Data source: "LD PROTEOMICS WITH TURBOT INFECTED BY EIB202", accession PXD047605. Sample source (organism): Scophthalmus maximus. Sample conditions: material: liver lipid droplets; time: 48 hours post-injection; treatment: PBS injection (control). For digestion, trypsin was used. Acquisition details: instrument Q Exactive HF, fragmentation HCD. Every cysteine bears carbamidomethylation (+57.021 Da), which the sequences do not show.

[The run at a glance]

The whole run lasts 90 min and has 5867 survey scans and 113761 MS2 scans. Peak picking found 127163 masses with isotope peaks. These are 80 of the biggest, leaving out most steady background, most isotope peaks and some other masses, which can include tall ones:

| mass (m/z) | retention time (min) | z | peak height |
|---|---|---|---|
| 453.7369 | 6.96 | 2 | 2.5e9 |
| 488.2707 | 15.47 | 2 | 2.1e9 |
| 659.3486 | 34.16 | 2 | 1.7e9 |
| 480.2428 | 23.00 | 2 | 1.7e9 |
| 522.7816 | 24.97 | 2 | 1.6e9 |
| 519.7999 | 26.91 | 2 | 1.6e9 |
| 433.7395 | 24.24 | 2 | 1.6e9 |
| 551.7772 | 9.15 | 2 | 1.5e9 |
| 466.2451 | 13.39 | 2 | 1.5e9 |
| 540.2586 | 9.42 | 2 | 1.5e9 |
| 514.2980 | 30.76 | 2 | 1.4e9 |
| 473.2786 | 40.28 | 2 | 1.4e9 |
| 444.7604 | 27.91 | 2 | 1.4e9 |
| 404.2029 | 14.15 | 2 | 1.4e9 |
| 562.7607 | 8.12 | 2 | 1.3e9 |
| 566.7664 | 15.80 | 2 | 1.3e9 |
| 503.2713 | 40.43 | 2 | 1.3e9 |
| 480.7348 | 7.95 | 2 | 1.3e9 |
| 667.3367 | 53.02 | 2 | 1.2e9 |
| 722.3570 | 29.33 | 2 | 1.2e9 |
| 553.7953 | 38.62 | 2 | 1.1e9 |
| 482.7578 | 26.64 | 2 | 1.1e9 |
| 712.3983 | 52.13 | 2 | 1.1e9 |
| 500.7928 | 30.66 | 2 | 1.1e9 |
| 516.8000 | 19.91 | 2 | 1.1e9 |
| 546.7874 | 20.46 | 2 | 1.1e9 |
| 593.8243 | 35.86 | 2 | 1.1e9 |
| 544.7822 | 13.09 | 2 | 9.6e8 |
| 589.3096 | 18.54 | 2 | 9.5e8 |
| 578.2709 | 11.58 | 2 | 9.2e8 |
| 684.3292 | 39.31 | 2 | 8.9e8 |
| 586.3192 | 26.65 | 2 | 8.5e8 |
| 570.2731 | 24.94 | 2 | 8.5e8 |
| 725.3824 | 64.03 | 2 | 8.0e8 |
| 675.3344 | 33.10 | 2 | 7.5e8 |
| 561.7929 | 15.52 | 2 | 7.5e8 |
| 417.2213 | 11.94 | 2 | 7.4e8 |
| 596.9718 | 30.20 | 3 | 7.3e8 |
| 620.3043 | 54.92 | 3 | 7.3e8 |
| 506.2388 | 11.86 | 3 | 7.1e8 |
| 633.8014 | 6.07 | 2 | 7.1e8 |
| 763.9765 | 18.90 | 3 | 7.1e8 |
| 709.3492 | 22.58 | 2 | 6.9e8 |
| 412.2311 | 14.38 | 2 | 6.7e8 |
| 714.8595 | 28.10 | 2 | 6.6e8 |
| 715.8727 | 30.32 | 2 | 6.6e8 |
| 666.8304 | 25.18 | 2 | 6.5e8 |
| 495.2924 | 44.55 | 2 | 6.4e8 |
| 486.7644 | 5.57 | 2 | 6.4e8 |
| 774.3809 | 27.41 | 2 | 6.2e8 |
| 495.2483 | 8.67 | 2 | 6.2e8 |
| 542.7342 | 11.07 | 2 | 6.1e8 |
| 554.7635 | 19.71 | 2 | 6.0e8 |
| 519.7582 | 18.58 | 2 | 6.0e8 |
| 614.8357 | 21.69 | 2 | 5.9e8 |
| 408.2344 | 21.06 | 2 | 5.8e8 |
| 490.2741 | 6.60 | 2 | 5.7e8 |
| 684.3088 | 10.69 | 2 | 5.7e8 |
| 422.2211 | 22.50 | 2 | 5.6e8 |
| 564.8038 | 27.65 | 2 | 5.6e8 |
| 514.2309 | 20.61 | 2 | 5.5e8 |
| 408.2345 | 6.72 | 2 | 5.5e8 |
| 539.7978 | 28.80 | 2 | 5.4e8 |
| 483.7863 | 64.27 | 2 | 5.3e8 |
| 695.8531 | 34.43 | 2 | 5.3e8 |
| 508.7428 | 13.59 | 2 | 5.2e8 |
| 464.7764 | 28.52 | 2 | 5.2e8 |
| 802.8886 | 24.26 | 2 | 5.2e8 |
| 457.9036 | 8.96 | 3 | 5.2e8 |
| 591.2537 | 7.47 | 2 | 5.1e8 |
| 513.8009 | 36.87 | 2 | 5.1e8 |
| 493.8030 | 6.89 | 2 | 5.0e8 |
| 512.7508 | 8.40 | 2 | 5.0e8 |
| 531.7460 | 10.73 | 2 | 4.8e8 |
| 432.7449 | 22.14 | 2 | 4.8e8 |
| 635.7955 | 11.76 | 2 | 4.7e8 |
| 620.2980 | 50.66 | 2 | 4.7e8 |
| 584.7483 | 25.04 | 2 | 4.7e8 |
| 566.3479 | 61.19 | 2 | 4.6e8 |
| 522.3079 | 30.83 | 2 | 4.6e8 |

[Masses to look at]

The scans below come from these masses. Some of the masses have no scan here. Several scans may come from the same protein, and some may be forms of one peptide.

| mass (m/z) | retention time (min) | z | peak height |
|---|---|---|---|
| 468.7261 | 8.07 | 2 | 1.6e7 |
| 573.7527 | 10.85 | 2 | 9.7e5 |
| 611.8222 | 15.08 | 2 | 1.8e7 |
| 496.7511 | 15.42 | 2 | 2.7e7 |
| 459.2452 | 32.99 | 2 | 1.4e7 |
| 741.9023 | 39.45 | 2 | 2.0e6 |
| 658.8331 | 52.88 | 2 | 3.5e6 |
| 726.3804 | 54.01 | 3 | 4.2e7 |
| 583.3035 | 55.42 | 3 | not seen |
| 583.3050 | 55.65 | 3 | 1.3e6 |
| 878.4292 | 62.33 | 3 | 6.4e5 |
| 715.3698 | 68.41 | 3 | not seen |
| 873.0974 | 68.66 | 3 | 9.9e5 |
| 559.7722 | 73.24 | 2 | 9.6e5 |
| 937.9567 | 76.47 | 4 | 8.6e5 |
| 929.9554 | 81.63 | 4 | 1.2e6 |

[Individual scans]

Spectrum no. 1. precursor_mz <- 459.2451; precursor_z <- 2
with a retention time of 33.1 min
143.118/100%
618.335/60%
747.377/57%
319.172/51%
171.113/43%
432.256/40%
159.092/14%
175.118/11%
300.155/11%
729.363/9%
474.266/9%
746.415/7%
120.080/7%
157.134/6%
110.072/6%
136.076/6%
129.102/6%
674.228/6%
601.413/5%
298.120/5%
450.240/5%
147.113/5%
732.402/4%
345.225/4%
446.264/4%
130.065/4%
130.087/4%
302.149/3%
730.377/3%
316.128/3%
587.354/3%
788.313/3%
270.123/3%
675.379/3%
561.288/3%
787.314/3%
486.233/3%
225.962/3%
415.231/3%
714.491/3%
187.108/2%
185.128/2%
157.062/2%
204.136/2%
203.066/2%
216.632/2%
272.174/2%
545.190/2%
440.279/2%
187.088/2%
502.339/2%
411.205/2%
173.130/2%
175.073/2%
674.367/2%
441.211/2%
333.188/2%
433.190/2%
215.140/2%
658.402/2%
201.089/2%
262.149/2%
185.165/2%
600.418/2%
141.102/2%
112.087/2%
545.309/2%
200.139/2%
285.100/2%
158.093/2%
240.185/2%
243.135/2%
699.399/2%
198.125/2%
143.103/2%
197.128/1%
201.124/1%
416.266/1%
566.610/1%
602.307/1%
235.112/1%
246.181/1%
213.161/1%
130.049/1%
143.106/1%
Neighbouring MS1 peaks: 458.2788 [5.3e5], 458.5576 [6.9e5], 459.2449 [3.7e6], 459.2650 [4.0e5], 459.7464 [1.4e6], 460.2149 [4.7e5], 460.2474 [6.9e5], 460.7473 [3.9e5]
Ranked matches:
#1 GLEWIGSR	99%
Protein: Ig-like domain-containing protein (A0A8D3AFN8)
Explained peaks: 143.118 a2+, 618.335 y5+, 747.377 y6+, 319.172 y3+, 171.113 b2+, 432.256 y4+, 159.092 immonium W, 175.118 y1+, 300.155 b3+, 729.363 y6-H2O+, 298.120 internal-EW-H2O, 450.240 p-H2O++, 302.149 y3-NH3+, 316.128 internal-EW, 486.233 b4+, 415.231 y4-NH3+, 216.632 y4++, 215.140 internal-LE-CO, 262.149 y2+, 112.087 immonium R-NH3, 158.093 y1-NH3+, 243.135 internal-LE

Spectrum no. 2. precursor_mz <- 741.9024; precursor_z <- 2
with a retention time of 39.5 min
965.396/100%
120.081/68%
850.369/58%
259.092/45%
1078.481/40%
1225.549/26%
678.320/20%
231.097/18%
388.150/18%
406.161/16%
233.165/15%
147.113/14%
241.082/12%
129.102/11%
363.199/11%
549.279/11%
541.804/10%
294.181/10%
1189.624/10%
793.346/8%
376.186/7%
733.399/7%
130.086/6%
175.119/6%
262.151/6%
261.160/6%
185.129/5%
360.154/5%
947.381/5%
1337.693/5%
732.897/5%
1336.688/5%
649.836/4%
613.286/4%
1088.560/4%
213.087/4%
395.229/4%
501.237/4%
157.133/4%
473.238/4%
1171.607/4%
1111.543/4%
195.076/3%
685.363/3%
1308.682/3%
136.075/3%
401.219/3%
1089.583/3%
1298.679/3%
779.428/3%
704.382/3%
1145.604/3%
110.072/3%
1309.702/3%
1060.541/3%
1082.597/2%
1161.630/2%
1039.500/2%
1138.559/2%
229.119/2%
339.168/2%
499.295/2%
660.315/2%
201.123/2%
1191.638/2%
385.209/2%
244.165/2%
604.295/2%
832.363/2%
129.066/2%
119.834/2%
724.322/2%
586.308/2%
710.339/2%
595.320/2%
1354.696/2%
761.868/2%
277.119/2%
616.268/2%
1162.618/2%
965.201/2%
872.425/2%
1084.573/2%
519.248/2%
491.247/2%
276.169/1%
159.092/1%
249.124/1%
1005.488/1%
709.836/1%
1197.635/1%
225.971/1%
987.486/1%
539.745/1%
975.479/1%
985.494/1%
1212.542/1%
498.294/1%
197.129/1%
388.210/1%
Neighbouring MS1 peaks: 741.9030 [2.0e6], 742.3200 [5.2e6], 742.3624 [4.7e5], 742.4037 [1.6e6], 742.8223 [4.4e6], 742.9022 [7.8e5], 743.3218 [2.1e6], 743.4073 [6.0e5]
Ranked matches:
#1 LATDFRPSSLTFK	98%
Protein: Ig-like domain-containing protein (A0A8D3AFN8)
Explained peaks: 120.081 immonium F, 147.113 y1+, 129.102 y1-H2O+, 541.804 y9++, 294.181 y2+, 1189.624 b11+, 733.399 p-NH3++, 130.086 y1-NH3+, 185.129 b2+, 1337.693 b12+ isotope, 732.897 p-H2O++, 1336.688 b12+, 649.836 y11++, 1088.560 b10+, 395.229 y3+, 157.133 a2+, 1171.607 b11-H2O+, 685.363 y12++, 401.219 b7++, 1298.679 y11+, 779.428 y7+, 704.382 b6+, 1082.597 y9+, 1161.630 a11+, 385.209 internal-PSSL, 586.308 b11-H2O++, 595.320 b11++, 276.169 y2-H2O+, 1197.635 y10+, 975.479 b9+

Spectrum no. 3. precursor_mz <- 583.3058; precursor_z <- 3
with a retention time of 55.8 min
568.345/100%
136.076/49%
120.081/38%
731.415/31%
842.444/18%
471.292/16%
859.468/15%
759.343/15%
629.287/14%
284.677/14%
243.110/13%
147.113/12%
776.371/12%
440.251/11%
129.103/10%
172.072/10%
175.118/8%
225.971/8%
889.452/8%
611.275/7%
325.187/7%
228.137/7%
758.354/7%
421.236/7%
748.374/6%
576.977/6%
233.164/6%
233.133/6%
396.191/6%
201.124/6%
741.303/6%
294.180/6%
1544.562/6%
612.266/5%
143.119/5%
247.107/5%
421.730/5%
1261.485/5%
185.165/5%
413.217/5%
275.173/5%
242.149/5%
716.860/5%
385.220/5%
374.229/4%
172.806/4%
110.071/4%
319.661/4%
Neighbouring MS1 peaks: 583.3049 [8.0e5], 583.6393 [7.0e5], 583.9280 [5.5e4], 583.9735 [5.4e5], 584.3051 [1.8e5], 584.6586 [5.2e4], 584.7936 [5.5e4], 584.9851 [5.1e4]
Ranked matches:
#1 NGAGLTDFIQYPPVQK	99%
Protein: Ig-like domain-containing protein (A0A8D3AFN8)
Explained peaks: 568.345 y5+, 136.076 immonium Y, 120.081 immonium F, 731.415 y6+, 842.444 y7-NH3+, 471.292 y4+, 859.468 y7+, 759.343 b8-NH3+, 629.287 b7+, 284.677 y5++, 243.110 b3+, 147.113 y1+, 776.371 b8+, 129.103 y1-H2O+, 172.072 b2+, 889.452 b9+, 611.275 b7-H2O+, 325.187 internal-PVQ, 228.137 internal-VQ, 758.354 b8-H2O+, 396.191 b5-NH3+, 294.180 internal-PPV, 612.266 b7-NH3+, 421.730 y7-NH3++, 413.217 b5+, 275.173 y2+, 242.149 internal-IQ, 385.220 a5+

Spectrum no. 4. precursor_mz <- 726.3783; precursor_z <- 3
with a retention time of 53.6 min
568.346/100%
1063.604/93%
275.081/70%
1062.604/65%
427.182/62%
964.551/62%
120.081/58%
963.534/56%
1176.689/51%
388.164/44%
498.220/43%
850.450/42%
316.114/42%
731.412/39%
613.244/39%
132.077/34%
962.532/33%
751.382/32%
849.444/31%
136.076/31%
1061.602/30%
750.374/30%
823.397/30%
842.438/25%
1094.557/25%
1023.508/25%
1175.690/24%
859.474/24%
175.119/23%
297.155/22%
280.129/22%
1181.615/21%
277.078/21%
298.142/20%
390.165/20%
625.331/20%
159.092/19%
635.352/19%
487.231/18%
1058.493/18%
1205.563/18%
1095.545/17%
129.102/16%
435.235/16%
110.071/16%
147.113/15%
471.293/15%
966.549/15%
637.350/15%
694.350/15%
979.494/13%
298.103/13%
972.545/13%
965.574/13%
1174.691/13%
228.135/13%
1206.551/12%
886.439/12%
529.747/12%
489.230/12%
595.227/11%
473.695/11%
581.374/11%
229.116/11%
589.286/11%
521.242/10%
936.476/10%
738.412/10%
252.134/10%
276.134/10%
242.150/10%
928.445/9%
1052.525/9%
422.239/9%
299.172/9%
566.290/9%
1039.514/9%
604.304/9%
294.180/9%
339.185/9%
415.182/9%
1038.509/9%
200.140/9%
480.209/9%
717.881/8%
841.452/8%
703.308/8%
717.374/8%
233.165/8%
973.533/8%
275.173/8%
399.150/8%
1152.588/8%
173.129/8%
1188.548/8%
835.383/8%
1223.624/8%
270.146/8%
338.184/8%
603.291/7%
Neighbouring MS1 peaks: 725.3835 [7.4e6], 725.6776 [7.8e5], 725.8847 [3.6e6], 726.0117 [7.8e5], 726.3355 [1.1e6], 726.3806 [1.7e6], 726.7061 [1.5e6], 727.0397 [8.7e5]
Compared with scan 3, this peptide measures about 429.22 Da heavier. Shared peaks include scan 3's y1+, y2+, y4+, y5+, y6+ and y7+. Moved by the same mass: scan 3's b7+ to 1058.493 (b10+ here), b8+ to 1205.563 (b11+ here).
Ranked matches:
#1 WNKN(deam)GAGLTDFIQYPPVQK	60%
#2 WN(deam)KNGAGLTDFIQYPPVQK	30%
#3 none of these	10%
Same sequence; the site is what is uncertain.
Protein: Ig-like domain-containing protein (A0A8D3AFN8)
Explained peaks, assuming the first: 568.346 y5+, 120.081 immonium F, 731.412 y6+, 136.076 immonium Y, 842.438 y7-NH3+, 859.474 y7+, 159.092 immonium W, 1058.493 b10+, 1205.563 b11+, 129.102 y1-H2O+, 147.113 y1+, 471.293 y4+, 972.545 y8+, 529.747 b10++, 521.242 b10-NH3++, 275.173 y2+, 1188.548 b11-NH3+, 603.291 b11++

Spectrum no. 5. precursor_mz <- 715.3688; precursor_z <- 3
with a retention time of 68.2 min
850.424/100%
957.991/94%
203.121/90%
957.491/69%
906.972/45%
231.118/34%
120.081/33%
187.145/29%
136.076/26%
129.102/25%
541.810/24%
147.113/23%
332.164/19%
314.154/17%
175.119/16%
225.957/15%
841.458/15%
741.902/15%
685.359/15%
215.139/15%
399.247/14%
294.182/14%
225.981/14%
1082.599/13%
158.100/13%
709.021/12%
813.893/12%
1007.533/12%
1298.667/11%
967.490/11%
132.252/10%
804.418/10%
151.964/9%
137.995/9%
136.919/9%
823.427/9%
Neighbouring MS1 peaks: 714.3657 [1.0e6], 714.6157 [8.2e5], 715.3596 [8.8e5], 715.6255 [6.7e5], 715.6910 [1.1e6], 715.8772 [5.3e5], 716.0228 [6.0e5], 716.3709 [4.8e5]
Against scan 2, this peptide measures about 661.29 Da heavier. Shared peaks include that scan's y1+, y2+, y9+, y9++, y11+ and y12++.
Ranked matches:
#1 MVTLGCLATDFRPSSLTFK	99%
Protein: Ig-like domain-containing protein (A0A8D3AFN8)
Explained peaks: 850.424 y15++, 957.991 y17++ isotope, 203.121 a2+, 957.491 y17++, 906.972 y16++, 231.118 b2+, 120.081 immonium F, 187.145 internal-TL-CO, 129.102 y1-H2O+, 541.810 y9++, 147.113 y1+, 332.164 b3+, 314.154 b3-H2O+, 741.902 y13++, 685.359 y12++, 215.139 internal-TL, 294.182 y2+, 1082.599 y9+, 1298.667 y11+

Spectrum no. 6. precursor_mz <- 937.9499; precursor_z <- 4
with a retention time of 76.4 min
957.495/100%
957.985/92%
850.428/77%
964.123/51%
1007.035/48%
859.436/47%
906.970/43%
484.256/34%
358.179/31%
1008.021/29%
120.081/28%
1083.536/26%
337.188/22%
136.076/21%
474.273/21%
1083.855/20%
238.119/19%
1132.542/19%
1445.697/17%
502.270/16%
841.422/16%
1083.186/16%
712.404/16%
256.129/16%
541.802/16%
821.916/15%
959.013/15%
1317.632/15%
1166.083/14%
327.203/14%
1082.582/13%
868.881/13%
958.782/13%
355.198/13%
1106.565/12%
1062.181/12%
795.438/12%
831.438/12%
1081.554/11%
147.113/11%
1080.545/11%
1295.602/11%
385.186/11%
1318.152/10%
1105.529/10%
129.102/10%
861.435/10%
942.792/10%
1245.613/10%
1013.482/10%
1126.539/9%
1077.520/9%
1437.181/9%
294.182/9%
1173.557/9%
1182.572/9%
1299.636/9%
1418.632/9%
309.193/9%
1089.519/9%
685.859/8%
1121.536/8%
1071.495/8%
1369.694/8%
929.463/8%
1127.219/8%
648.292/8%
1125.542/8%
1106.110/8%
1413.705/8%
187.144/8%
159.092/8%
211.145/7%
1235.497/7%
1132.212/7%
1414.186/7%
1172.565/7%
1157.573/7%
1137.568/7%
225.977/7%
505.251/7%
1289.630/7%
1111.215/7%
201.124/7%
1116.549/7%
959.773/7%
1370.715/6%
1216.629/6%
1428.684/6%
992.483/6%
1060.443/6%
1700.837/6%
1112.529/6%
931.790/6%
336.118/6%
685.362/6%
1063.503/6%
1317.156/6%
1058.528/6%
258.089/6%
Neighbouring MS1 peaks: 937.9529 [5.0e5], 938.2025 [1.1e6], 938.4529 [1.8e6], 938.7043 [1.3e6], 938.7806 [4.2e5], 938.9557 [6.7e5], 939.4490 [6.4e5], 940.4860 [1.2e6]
Against scan 5, the neutral mass is about 1604.69 Da heavier. The peaks in common include that scan's y1+, y2+, y9+, y9++, y12++, y15++, y16++ and y17++.
Ranked matches:
#1 GPTVFPLM(ox)PCGSGTGNM(ox)VTLGCLATDFRPSSLTFK	99%
Protein: Ig-like domain-containing protein (A0A8D3AFN8)
Explained peaks: 957.495 y17++, 850.428 y15++, 964.123 y27+++, 1007.035 y18++, 859.436 b8+, 906.970 y16++, 484.256 b5-H2O+, 358.179 internal-PLM(ox), 120.081 immonium F, 337.188 b4-H2O+, 474.273 a5+, 238.119 b3-H2O+, 1132.542 y31+++ isotope, 1445.697 y27++, 502.270 b5+, 841.422 b8-H2O+, 1083.186 y30+++, 712.404 b7+, 256.129 b3+, 541.802 y9++, 821.916 y14++, 1166.083 y21++, 327.203 a4+, 1082.582 y9+, 355.198 b4+, 795.438 b8-CH4SO+, 147.113 y1+, 1080.545 y19++, 129.102 y1-H2O+, 1437.181 y27-NH3++, 294.182 y2+, 1173.557 b11+, 1418.632 b14+, 685.859 y12++ isotope, 1369.694 y12+, 211.145 internal-PL, 1132.212 y31+++, 1157.573 y21-NH3++, 1137.568 y20++, 505.251 internal-FPLM(ox), 201.124 internal-TV, 931.790 y26+++, 685.362 y12++, 1317.156 y25++, 258.089 internal-PC

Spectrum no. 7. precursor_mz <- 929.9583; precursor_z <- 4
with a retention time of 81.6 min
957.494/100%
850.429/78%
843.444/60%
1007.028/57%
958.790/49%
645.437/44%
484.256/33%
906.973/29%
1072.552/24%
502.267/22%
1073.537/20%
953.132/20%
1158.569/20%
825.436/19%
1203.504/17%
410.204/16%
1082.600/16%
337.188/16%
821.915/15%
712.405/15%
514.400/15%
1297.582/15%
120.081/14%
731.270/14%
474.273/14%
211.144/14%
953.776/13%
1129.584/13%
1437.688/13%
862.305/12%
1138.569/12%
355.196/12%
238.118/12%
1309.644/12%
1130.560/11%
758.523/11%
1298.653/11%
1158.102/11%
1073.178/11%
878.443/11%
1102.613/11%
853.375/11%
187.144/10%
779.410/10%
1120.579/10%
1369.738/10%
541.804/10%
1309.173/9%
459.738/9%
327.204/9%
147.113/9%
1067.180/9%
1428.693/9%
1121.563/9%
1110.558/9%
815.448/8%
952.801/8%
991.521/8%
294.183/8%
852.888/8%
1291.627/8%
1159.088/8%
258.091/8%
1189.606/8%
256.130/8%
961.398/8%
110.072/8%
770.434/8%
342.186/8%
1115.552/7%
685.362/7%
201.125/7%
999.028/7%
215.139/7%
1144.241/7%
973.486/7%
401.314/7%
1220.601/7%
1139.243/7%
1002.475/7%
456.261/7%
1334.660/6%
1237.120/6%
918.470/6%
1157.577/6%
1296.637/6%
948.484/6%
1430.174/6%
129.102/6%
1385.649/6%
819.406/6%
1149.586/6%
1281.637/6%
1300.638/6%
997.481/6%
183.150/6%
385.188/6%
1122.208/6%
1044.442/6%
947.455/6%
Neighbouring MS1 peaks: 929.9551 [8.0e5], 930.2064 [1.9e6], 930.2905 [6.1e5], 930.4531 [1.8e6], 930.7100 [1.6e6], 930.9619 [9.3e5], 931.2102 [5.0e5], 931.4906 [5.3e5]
Against scan 6, this peptide measures about 31.97 Da lighter. The peaks in common include scan 6's y9+, y9++, y12++, y14++, y15++, y16++, y17++ and y18++.
Ranked matches:
#1 GPTVFPLMPCGSGTGNMVTLGCLATDFRPSSLTFK	99%
Protein: Ig-like domain-containing protein (A0A8D3AFN8)
Explained peaks: 957.494 y17++, 850.429 y15++, 843.444 b8+, 1007.028 y18++, 958.790 y27+++, 484.256 b5-H2O+, 906.973 y16++, 1072.552 y19++, 502.267 b5+, 825.436 b8-H2O+, 1082.600 y9+, 337.188 b4-H2O+, 821.915 y14++, 712.405 b7+, 120.081 immonium F, 474.273 a5+, 211.144 internal-PL, 1129.584 y20++, 1437.688 y27++, 355.196 b4+, 238.118 b3-H2O+, 187.144 internal-TL-CO, 541.804 y9++, 327.204 a4+, 147.113 y1+, 1428.693 y27-H2O++, 815.448 a8+, 294.183 y2+, 258.091 internal-PC, 256.130 b3+, 342.186 internal-PLM, 685.362 y12++, 201.125 internal-TV, 215.139 internal-TL, 1220.601 y34+++, 1002.475 y28+++, 1237.120 y23++, 948.484 y17-H2O++, 129.102 y1-H2O+, 1281.637 y11-NH3+, 1300.638 y25-NH3++, 183.150 internal-PL-CO

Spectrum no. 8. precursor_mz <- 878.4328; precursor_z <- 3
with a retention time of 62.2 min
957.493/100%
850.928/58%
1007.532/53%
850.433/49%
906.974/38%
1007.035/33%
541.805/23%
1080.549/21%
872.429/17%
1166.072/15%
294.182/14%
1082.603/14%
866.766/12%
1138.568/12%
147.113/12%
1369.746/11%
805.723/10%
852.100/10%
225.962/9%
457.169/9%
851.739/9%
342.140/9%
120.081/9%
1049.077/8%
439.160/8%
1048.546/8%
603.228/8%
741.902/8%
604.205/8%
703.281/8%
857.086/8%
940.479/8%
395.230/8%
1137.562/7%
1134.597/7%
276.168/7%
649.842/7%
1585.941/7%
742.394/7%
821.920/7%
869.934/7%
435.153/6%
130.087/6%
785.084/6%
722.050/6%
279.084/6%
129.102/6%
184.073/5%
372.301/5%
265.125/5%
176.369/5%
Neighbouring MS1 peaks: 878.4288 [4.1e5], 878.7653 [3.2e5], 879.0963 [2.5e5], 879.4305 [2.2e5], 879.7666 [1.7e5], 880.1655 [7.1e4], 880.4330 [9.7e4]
Against scan 6, the neutral mass is about 1115.49 Da lighter. The peaks in common include scan 6's y14++, y15++, y16++, y17++, y18++, y19++, y20++ and y21++.
Ranked matches:
#1 GSGTGNM(ox)VTLGCLATDFRPSSLTFK	99%
Protein: Ig-like domain-containing protein (A0A8D3AFN8)
Explained peaks: 957.493 y17++, 850.928 y15++ isotope, 1007.532 y18++ isotope, 850.433 y15++, 906.974 y16++, 1007.035 y18++, 541.805 y9++, 1080.549 y19++, 872.429 p-H2O+++, 1166.072 y21++, 294.182 y2+, 1082.603 y9+, 147.113 y1+, 457.169 b6-NH3+, 342.140 b5-H2O+, 120.081 immonium F, 1048.546 y19-CH4SO++, 603.228 b7-H2O+, 741.902 y13++, 604.205 b7-NH3+, 703.281 b8-NH3+, 395.230 y3+, 1137.562 y20++, 649.842 y11++, 821.920 y14++, 130.087 y1-NH3+, 129.102 y1-H2O+, 184.073 b3-H2O+

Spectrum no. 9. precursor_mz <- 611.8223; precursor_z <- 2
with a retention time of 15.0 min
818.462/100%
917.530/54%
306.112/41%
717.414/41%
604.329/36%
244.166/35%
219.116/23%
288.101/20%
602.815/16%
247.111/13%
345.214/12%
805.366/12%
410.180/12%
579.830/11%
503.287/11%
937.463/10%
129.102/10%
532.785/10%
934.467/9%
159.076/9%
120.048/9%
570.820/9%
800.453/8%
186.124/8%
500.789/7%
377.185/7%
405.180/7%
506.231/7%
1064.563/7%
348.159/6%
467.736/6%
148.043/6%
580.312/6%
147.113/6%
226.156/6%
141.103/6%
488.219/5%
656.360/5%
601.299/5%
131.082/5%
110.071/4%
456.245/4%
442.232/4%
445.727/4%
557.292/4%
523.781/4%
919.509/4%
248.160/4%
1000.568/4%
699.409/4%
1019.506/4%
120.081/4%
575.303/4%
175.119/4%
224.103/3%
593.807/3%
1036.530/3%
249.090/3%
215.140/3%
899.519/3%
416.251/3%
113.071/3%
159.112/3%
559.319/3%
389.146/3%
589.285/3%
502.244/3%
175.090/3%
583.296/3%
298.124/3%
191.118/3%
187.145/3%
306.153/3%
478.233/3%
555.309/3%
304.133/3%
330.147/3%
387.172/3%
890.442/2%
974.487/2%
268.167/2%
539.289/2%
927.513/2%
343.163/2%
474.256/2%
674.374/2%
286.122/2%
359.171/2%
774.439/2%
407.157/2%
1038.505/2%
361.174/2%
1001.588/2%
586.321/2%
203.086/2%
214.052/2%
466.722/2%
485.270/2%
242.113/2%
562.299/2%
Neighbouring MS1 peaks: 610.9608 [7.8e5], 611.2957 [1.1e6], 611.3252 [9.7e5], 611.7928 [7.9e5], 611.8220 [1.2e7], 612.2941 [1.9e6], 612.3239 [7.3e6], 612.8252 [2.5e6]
Ranked matches:
#1 GTM(ox)VTITSATPK	99%
Protein: a variant or close relative of Ig-like domain-containing protein (A0A8D3AFN8)
Explained peaks: 818.462 y8+, 917.530 y9+, 306.112 b3+, 717.414 y7+, 604.329 y6+, 244.166 y2+, 219.116 internal-M(ox)V-CO, 288.101 b3-H2O+, 602.815 p-H2O++, 247.111 internal-M(ox)V, 345.214 y3+, 503.287 y5+, 129.102 y1-H2O+, 532.785 y10++, 159.076 b2+, 800.453 y8-H2O+, 500.789 y10-CH4SO++, 377.185 a4+, 405.180 b4+, 506.231 b5+, 1064.563 y10+, 348.159 internal-TM(ox)V, 147.113 y1+, 226.156 y2-H2O+, 488.219 b5-H2O+, 656.360 b7-CH4SO+, 601.299 b6-H2O+, 131.082 a2+, 442.232 b5-CH4SO+, 523.781 y10-H2O++, 1000.568 y10-CH4SO+, 699.409 y7-H2O+, 249.090 internal-TM(ox), 215.140 internal-TI, 899.519 y9-H2O+, 416.251 y4+, 187.145 internal-TI-CO, 478.233 a5+, 330.147 internal-TM(ox)V-H2O, 387.172 b4-H2O+, 361.174 internal-TSAT, 586.321 y6-H2O+, 485.270 y5-H2O+, 242.113 b3-CH4SO+

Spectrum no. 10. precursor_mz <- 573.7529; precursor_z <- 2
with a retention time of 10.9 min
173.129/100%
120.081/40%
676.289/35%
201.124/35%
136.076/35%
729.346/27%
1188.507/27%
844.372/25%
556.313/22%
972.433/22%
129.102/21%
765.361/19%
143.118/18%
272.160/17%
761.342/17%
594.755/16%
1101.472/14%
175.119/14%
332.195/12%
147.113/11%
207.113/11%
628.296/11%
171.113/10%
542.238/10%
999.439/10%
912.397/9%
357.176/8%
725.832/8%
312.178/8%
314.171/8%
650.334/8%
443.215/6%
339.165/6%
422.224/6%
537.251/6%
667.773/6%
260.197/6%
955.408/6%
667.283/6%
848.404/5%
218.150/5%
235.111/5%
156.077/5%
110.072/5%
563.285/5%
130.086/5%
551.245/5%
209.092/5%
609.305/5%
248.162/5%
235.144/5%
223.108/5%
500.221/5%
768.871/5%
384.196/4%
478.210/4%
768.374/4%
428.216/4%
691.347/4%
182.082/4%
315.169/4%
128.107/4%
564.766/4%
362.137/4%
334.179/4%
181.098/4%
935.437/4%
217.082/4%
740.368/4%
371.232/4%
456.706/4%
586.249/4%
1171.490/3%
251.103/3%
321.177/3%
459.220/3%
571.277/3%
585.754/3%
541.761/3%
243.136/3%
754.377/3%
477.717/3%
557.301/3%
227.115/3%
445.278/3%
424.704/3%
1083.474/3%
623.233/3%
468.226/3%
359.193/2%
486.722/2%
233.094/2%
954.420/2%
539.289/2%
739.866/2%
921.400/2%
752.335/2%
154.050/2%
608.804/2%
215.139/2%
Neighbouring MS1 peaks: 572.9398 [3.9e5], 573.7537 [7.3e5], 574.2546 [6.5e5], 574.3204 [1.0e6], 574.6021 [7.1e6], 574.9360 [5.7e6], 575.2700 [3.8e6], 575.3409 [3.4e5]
Ranked matches:
#1 FSM(ox)DLDTSSK	99%
Protein: Ig-like domain-containing protein (A0A8D3AFN8)
Explained peaks: 120.081 immonium F, 129.102 y1-H2O+, 765.361 y7+, 147.113 y1+, 207.113 a2+, 999.439 y9+, 912.397 y8+, 650.334 y6+, 422.224 y4+, 537.251 y5+, 848.404 y8-CH4SO+, 235.111 b2+, 130.086 y1-NH3+, 500.221 y9++, 935.437 y9-CH4SO+, 456.706 y8++, 321.177 y3+, 424.704 y8-CH4SO++
Apparently also in the isolation window: TVAVYSEQDTGQMHR (3+), giving 175.119 y1+, 201.124 b2+, 272.160 b3+, 312.178 y2+, 371.232 b4+, 443.215 y3+, 571.277 y4+, 628.296 y5+, 729.346 y6+, 844.372 y7+, 972.433 y8+, 1101.472 y9+, 1188.507 y10+

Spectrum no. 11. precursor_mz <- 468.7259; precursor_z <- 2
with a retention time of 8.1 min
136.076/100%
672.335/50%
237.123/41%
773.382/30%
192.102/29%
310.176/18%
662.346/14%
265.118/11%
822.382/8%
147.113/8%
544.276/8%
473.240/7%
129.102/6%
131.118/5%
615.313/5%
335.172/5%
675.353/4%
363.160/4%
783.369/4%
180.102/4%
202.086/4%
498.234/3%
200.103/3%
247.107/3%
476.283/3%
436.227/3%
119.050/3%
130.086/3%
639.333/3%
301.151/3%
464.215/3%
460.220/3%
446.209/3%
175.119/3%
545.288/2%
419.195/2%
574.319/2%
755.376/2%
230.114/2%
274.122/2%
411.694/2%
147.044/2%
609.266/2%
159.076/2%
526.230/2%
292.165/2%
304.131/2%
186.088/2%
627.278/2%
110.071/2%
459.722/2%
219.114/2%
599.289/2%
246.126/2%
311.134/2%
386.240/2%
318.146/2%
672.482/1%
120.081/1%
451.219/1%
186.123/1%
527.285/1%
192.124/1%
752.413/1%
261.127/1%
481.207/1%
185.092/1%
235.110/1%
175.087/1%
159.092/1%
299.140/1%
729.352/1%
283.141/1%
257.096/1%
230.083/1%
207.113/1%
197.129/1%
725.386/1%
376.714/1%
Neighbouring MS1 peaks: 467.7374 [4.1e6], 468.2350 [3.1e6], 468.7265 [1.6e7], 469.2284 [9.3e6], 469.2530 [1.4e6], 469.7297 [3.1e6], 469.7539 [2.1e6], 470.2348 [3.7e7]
Ranked matches:
#1 YTGAAYYK	99%
Protein: Ig-like domain-containing protein (A0A8D3AFN8)
Explained peaks: 136.076 immonium Y, 672.335 y6+, 237.123 a2+, 773.382 y7+, 310.176 y2+, 265.118 b2+, 147.113 y1+, 544.276 y4+, 473.240 y3+, 129.102 y1-H2O+, 615.313 y5+, 200.103 internal-GAA, 247.107 b2-H2O+, 130.086 y1-NH3+, 301.151 internal-TGAA, 464.215 b5+, 755.376 y7-H2O+, 230.114 internal-TGA, 609.266 b6-H2O+, 159.076 internal-TG, 292.165 y2-H2O+, 304.131 b3-H2O+, 627.278 b6+, 459.722 p-H2O++, 235.110 internal-AY, 207.113 internal-AY-CO

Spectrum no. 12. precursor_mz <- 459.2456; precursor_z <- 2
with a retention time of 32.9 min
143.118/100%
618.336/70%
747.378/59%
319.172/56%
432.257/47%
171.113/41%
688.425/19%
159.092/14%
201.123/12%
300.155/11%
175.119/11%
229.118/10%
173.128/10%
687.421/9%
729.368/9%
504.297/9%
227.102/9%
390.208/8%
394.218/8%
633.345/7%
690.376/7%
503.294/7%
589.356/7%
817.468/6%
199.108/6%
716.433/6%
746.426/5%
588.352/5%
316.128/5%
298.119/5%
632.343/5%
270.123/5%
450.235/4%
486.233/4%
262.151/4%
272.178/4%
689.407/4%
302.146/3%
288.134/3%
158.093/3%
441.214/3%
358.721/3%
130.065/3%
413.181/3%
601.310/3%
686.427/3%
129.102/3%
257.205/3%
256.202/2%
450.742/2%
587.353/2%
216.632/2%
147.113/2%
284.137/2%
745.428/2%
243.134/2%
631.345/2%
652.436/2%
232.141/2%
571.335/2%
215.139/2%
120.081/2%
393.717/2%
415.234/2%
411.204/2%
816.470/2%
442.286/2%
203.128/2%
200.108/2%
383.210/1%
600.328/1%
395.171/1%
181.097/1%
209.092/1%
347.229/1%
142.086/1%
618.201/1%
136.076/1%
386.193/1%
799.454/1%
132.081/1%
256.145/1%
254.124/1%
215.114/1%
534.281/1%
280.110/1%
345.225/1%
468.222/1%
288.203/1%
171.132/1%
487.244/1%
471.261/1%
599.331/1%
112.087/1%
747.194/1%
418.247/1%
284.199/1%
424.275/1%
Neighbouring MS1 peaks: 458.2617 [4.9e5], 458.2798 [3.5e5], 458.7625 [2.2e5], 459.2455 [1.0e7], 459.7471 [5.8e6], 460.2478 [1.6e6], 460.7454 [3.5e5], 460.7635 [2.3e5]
Same precursor as scan 1 and at about the same time. Recurring here: scan 1's b4+, y1+, y2+, y3+, y4+, y4++, y5+ and y6+.
Ranked matches:
#1 GLEWIGSR	99%
Protein: Ig-like domain-containing protein (A0A8D3AFN8)
Explained peaks: 143.118 a2+, 618.336 y5+, 747.378 y6+, 319.172 y3+, 432.257 y4+, 171.113 b2+, 159.092 immonium W, 300.155 b3+, 175.119 y1+, 729.368 y6-H2O+, 316.128 internal-EW, 298.119 internal-EW-H2O, 450.235 p-H2O++, 486.233 b4+, 262.151 y2+, 302.146 y3-NH3+, 288.134 internal-EW-CO, 158.093 y1-NH3+, 601.310 y5-NH3+, 216.632 y4++, 243.134 internal-LE, 215.139 internal-LE-CO, 415.234 y4-NH3+, 600.328 y5-H2O+, 468.222 b4-H2O+, 112.087 immonium R-NH3

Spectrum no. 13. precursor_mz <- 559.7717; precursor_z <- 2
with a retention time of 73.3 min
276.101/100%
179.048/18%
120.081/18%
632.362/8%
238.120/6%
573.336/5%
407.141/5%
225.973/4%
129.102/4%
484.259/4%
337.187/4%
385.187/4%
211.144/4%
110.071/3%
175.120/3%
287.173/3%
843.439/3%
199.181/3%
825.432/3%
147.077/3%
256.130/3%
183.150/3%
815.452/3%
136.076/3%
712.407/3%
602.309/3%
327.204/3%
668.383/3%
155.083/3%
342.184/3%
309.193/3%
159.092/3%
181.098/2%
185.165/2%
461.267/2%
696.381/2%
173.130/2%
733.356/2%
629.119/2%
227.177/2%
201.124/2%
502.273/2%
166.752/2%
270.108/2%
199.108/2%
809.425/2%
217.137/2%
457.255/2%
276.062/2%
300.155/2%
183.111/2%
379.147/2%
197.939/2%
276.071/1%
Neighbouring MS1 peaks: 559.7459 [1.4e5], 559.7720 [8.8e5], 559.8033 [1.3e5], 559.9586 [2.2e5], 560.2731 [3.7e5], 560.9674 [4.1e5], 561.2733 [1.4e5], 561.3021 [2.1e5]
Relative to scan 7, the neutral mass is about 2598.28 Da lighter. Recurring here: that scan's b3+, b5+, b7+ and b8+.
Ranked matches:
#1 GPTVFPLMPC	99%
Protein: Ig-like domain-containing protein (A0A8D3AFN8)
Explained peaks: 276.101 y2+, 179.048 y1+, 120.081 immonium F, 238.120 b3-H2O+, 407.141 y3+, 484.259 b5-H2O+, 337.187 b4-H2O+, 211.144 internal-PL, 843.439 b8+, 825.432 b8-H2O+, 256.130 b3+, 183.150 internal-PL-CO, 815.452 a8+, 712.407 b7+, 155.083 b2+, 342.184 internal-PLM, 181.098 internal-PT-H2O, 173.130 internal-TV-CO, 201.124 internal-TV, 502.273 b5+, 199.108 internal-PT

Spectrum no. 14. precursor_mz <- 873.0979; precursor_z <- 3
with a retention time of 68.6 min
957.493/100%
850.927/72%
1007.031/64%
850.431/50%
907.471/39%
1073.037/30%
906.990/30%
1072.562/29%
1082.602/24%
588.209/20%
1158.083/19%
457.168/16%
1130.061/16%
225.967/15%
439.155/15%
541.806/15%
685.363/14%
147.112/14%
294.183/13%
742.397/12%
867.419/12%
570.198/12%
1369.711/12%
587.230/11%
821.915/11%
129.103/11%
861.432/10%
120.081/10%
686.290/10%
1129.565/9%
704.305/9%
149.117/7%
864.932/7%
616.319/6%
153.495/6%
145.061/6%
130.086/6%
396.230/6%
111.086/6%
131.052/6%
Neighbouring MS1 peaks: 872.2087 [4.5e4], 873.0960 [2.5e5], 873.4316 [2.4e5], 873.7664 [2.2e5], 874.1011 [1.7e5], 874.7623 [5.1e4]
Relative to scan 8, the neutral mass is about 16.00 Da lighter. The peaks in common include that scan's y1+, y2+, y9+, y9++, y14++, y15++, y17++ and y18++. Shifted by that mass, divided by the ion's charge: that scan's y19++ to 1072.562, y20++ to 1129.565, y21++ to 1158.083.
Ranked matches:
#1 GSGTGNMVTLGCLATDFRPSSLTFK	99%
Protein: Ig-like domain-containing protein (A0A8D3AFN8)
Explained peaks: 957.493 y17++, 850.927 y15++ isotope, 1007.031 y18++, 850.431 y15++, 1072.562 y19++, 1082.602 y9+, 588.209 b7-NH3+, 1158.083 y21++, 457.168 b6-NH3+, 1130.061 y20++ isotope, 541.806 y9++, 685.363 y12++, 147.112 y1+, 294.183 y2+, 867.419 p-NH3+++, 1369.711 y12+, 587.230 b7-H2O+, 821.915 y14++, 129.103 y1-H2O+, 120.081 immonium F, 686.290 b8-H2O+, 1129.565 y20++, 704.305 b8+, 145.061 b2+, 130.086 y1-NH3+

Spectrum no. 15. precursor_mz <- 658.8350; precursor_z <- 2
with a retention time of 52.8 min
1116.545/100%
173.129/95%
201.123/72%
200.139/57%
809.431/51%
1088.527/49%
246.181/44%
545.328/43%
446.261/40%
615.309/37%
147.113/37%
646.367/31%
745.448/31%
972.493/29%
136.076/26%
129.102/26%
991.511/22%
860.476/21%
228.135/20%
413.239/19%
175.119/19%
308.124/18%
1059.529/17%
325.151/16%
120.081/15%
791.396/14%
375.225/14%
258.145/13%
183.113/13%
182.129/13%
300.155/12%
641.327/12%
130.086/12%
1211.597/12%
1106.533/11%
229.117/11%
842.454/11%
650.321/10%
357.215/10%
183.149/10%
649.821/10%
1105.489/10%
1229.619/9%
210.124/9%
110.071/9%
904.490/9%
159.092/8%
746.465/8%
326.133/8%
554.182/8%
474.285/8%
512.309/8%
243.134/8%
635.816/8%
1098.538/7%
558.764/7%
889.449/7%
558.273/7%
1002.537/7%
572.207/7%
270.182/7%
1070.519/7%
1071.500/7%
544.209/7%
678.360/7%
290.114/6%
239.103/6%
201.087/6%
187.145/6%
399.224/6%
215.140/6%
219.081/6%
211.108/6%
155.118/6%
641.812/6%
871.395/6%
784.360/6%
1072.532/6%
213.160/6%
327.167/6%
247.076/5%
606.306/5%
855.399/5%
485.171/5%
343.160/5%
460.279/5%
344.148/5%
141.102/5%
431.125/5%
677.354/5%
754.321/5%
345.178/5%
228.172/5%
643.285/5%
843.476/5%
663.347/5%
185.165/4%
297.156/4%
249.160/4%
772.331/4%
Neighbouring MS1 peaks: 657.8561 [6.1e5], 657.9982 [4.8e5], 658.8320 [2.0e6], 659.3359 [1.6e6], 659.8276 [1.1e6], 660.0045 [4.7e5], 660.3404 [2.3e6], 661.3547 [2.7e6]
Ranked matches:
#1 SLGSYYTAWIR	99%
Protein: Ig-like domain-containing protein (A0A8D3AFN8)
Explained peaks: 1116.545 y9+, 173.129 a2+, 201.123 b2+, 809.431 y6+, 646.367 y5+, 972.493 y7+, 136.076 immonium Y, 175.119 y1+, 308.124 internal-GSY, 1059.529 y8+, 258.145 b3+, 183.113 b2-H2O+, 650.321 p-NH3++, 649.821 p-H2O++, 1229.619 y10+, 159.092 immonium W, 474.285 y3+, 1098.538 y9-H2O+, 290.114 internal-GSY-H2O, 327.167 b4-H2O+, 606.306 y10-H2O++, 345.178 b4+

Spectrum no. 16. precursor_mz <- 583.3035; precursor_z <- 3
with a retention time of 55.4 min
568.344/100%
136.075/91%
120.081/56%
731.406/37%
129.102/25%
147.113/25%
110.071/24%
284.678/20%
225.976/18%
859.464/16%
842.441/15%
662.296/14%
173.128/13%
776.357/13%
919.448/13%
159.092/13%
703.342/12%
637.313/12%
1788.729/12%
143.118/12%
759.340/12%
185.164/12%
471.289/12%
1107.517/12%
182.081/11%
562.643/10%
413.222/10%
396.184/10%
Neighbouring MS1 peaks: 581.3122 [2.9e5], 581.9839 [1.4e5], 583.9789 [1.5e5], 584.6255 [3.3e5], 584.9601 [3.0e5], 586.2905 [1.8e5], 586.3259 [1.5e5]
Same precursor as scan 3 and at about the same time. Recurring here: that scan's b5+, b8+, y1+, y4+, y5+, y5++, y6+ and y7+.
Ranked matches:
#1 NGAGLTDFIQYPPVQK	90%
Protein: Ig-like domain-containing protein (A0A8D3AFN8)
Explained peaks: 568.344 y5+, 136.075 immonium Y, 120.081 immonium F, 731.406 y6+, 129.102 y1-H2O+, 147.113 y1+, 284.678 y5++, 859.464 y7+, 842.441 y7-NH3+, 776.357 b8+, 759.340 b8-NH3+, 471.289 y4+, 413.222 b5+, 396.184 b5-NH3+

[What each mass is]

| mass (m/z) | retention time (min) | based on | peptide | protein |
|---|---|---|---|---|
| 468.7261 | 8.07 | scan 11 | YTGAAYYK | Ig-like domain-containing protein (A0A8D3AFN8) |
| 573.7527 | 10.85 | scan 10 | FSM(ox)DLDTSSK | Ig-like domain-containing protein (A0A8D3AFN8) |
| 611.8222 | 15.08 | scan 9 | GTM(ox)VTITSATPK | a variant or close relative of Ig-like domain-containing protein (A0A8D3AFN8) |
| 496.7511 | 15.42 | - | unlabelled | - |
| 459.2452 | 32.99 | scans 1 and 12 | GLEWIGSR | Ig-like domain-containing protein (A0A8D3AFN8) |
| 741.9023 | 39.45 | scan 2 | LATDFRPSSLTFK | Ig-like domain-containing protein (A0A8D3AFN8) |
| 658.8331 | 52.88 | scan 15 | SLGSYYTAWIR | Ig-like domain-containing protein (A0A8D3AFN8) |
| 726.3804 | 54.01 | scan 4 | WNKN(deam)GAGLTDFIQYPPVQK (site uncertain) | Ig-like domain-containing protein (A0A8D3AFN8) |
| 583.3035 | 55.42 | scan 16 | NGAGLTDFIQYPPVQK | Ig-like domain-containing protein (A0A8D3AFN8) |
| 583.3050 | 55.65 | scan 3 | NGAGLTDFIQYPPVQK | Ig-like domain-containing protein (A0A8D3AFN8) |
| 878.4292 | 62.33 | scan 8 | GSGTGNM(ox)VTLGCLATDFRPSSLTFK | Ig-like domain-containing protein (A0A8D3AFN8) |
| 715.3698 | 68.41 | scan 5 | MVTLGCLATDFRPSSLTFK | Ig-like domain-containing protein (A0A8D3AFN8) |
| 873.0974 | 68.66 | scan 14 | GSGTGNMVTLGCLATDFRPSSLTFK | Ig-like domain-containing protein (A0A8D3AFN8) |
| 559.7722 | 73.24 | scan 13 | GPTVFPLMPC | Ig-like domain-containing protein (A0A8D3AFN8) |
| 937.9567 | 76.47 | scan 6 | GPTVFPLM(ox)PCGSGTGNM(ox)VTLGCLATDFRPSSLTFK | Ig-like domain-containing protein (A0A8D3AFN8) |
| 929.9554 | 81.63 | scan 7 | GPTVFPLMPCGSGTGNMVTLGCLATDFRPSSLTFK | Ig-like domain-containing protein (A0A8D3AFN8) |

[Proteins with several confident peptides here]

- Scans 1, 2, 3, 4, 5, 6, 7, 8, 9, 10, 11, 12, 13, 14, 15 and 16: 12 peptides of Ig-like domain-containing protein (A0A8D3AFN8) or of its close relatives.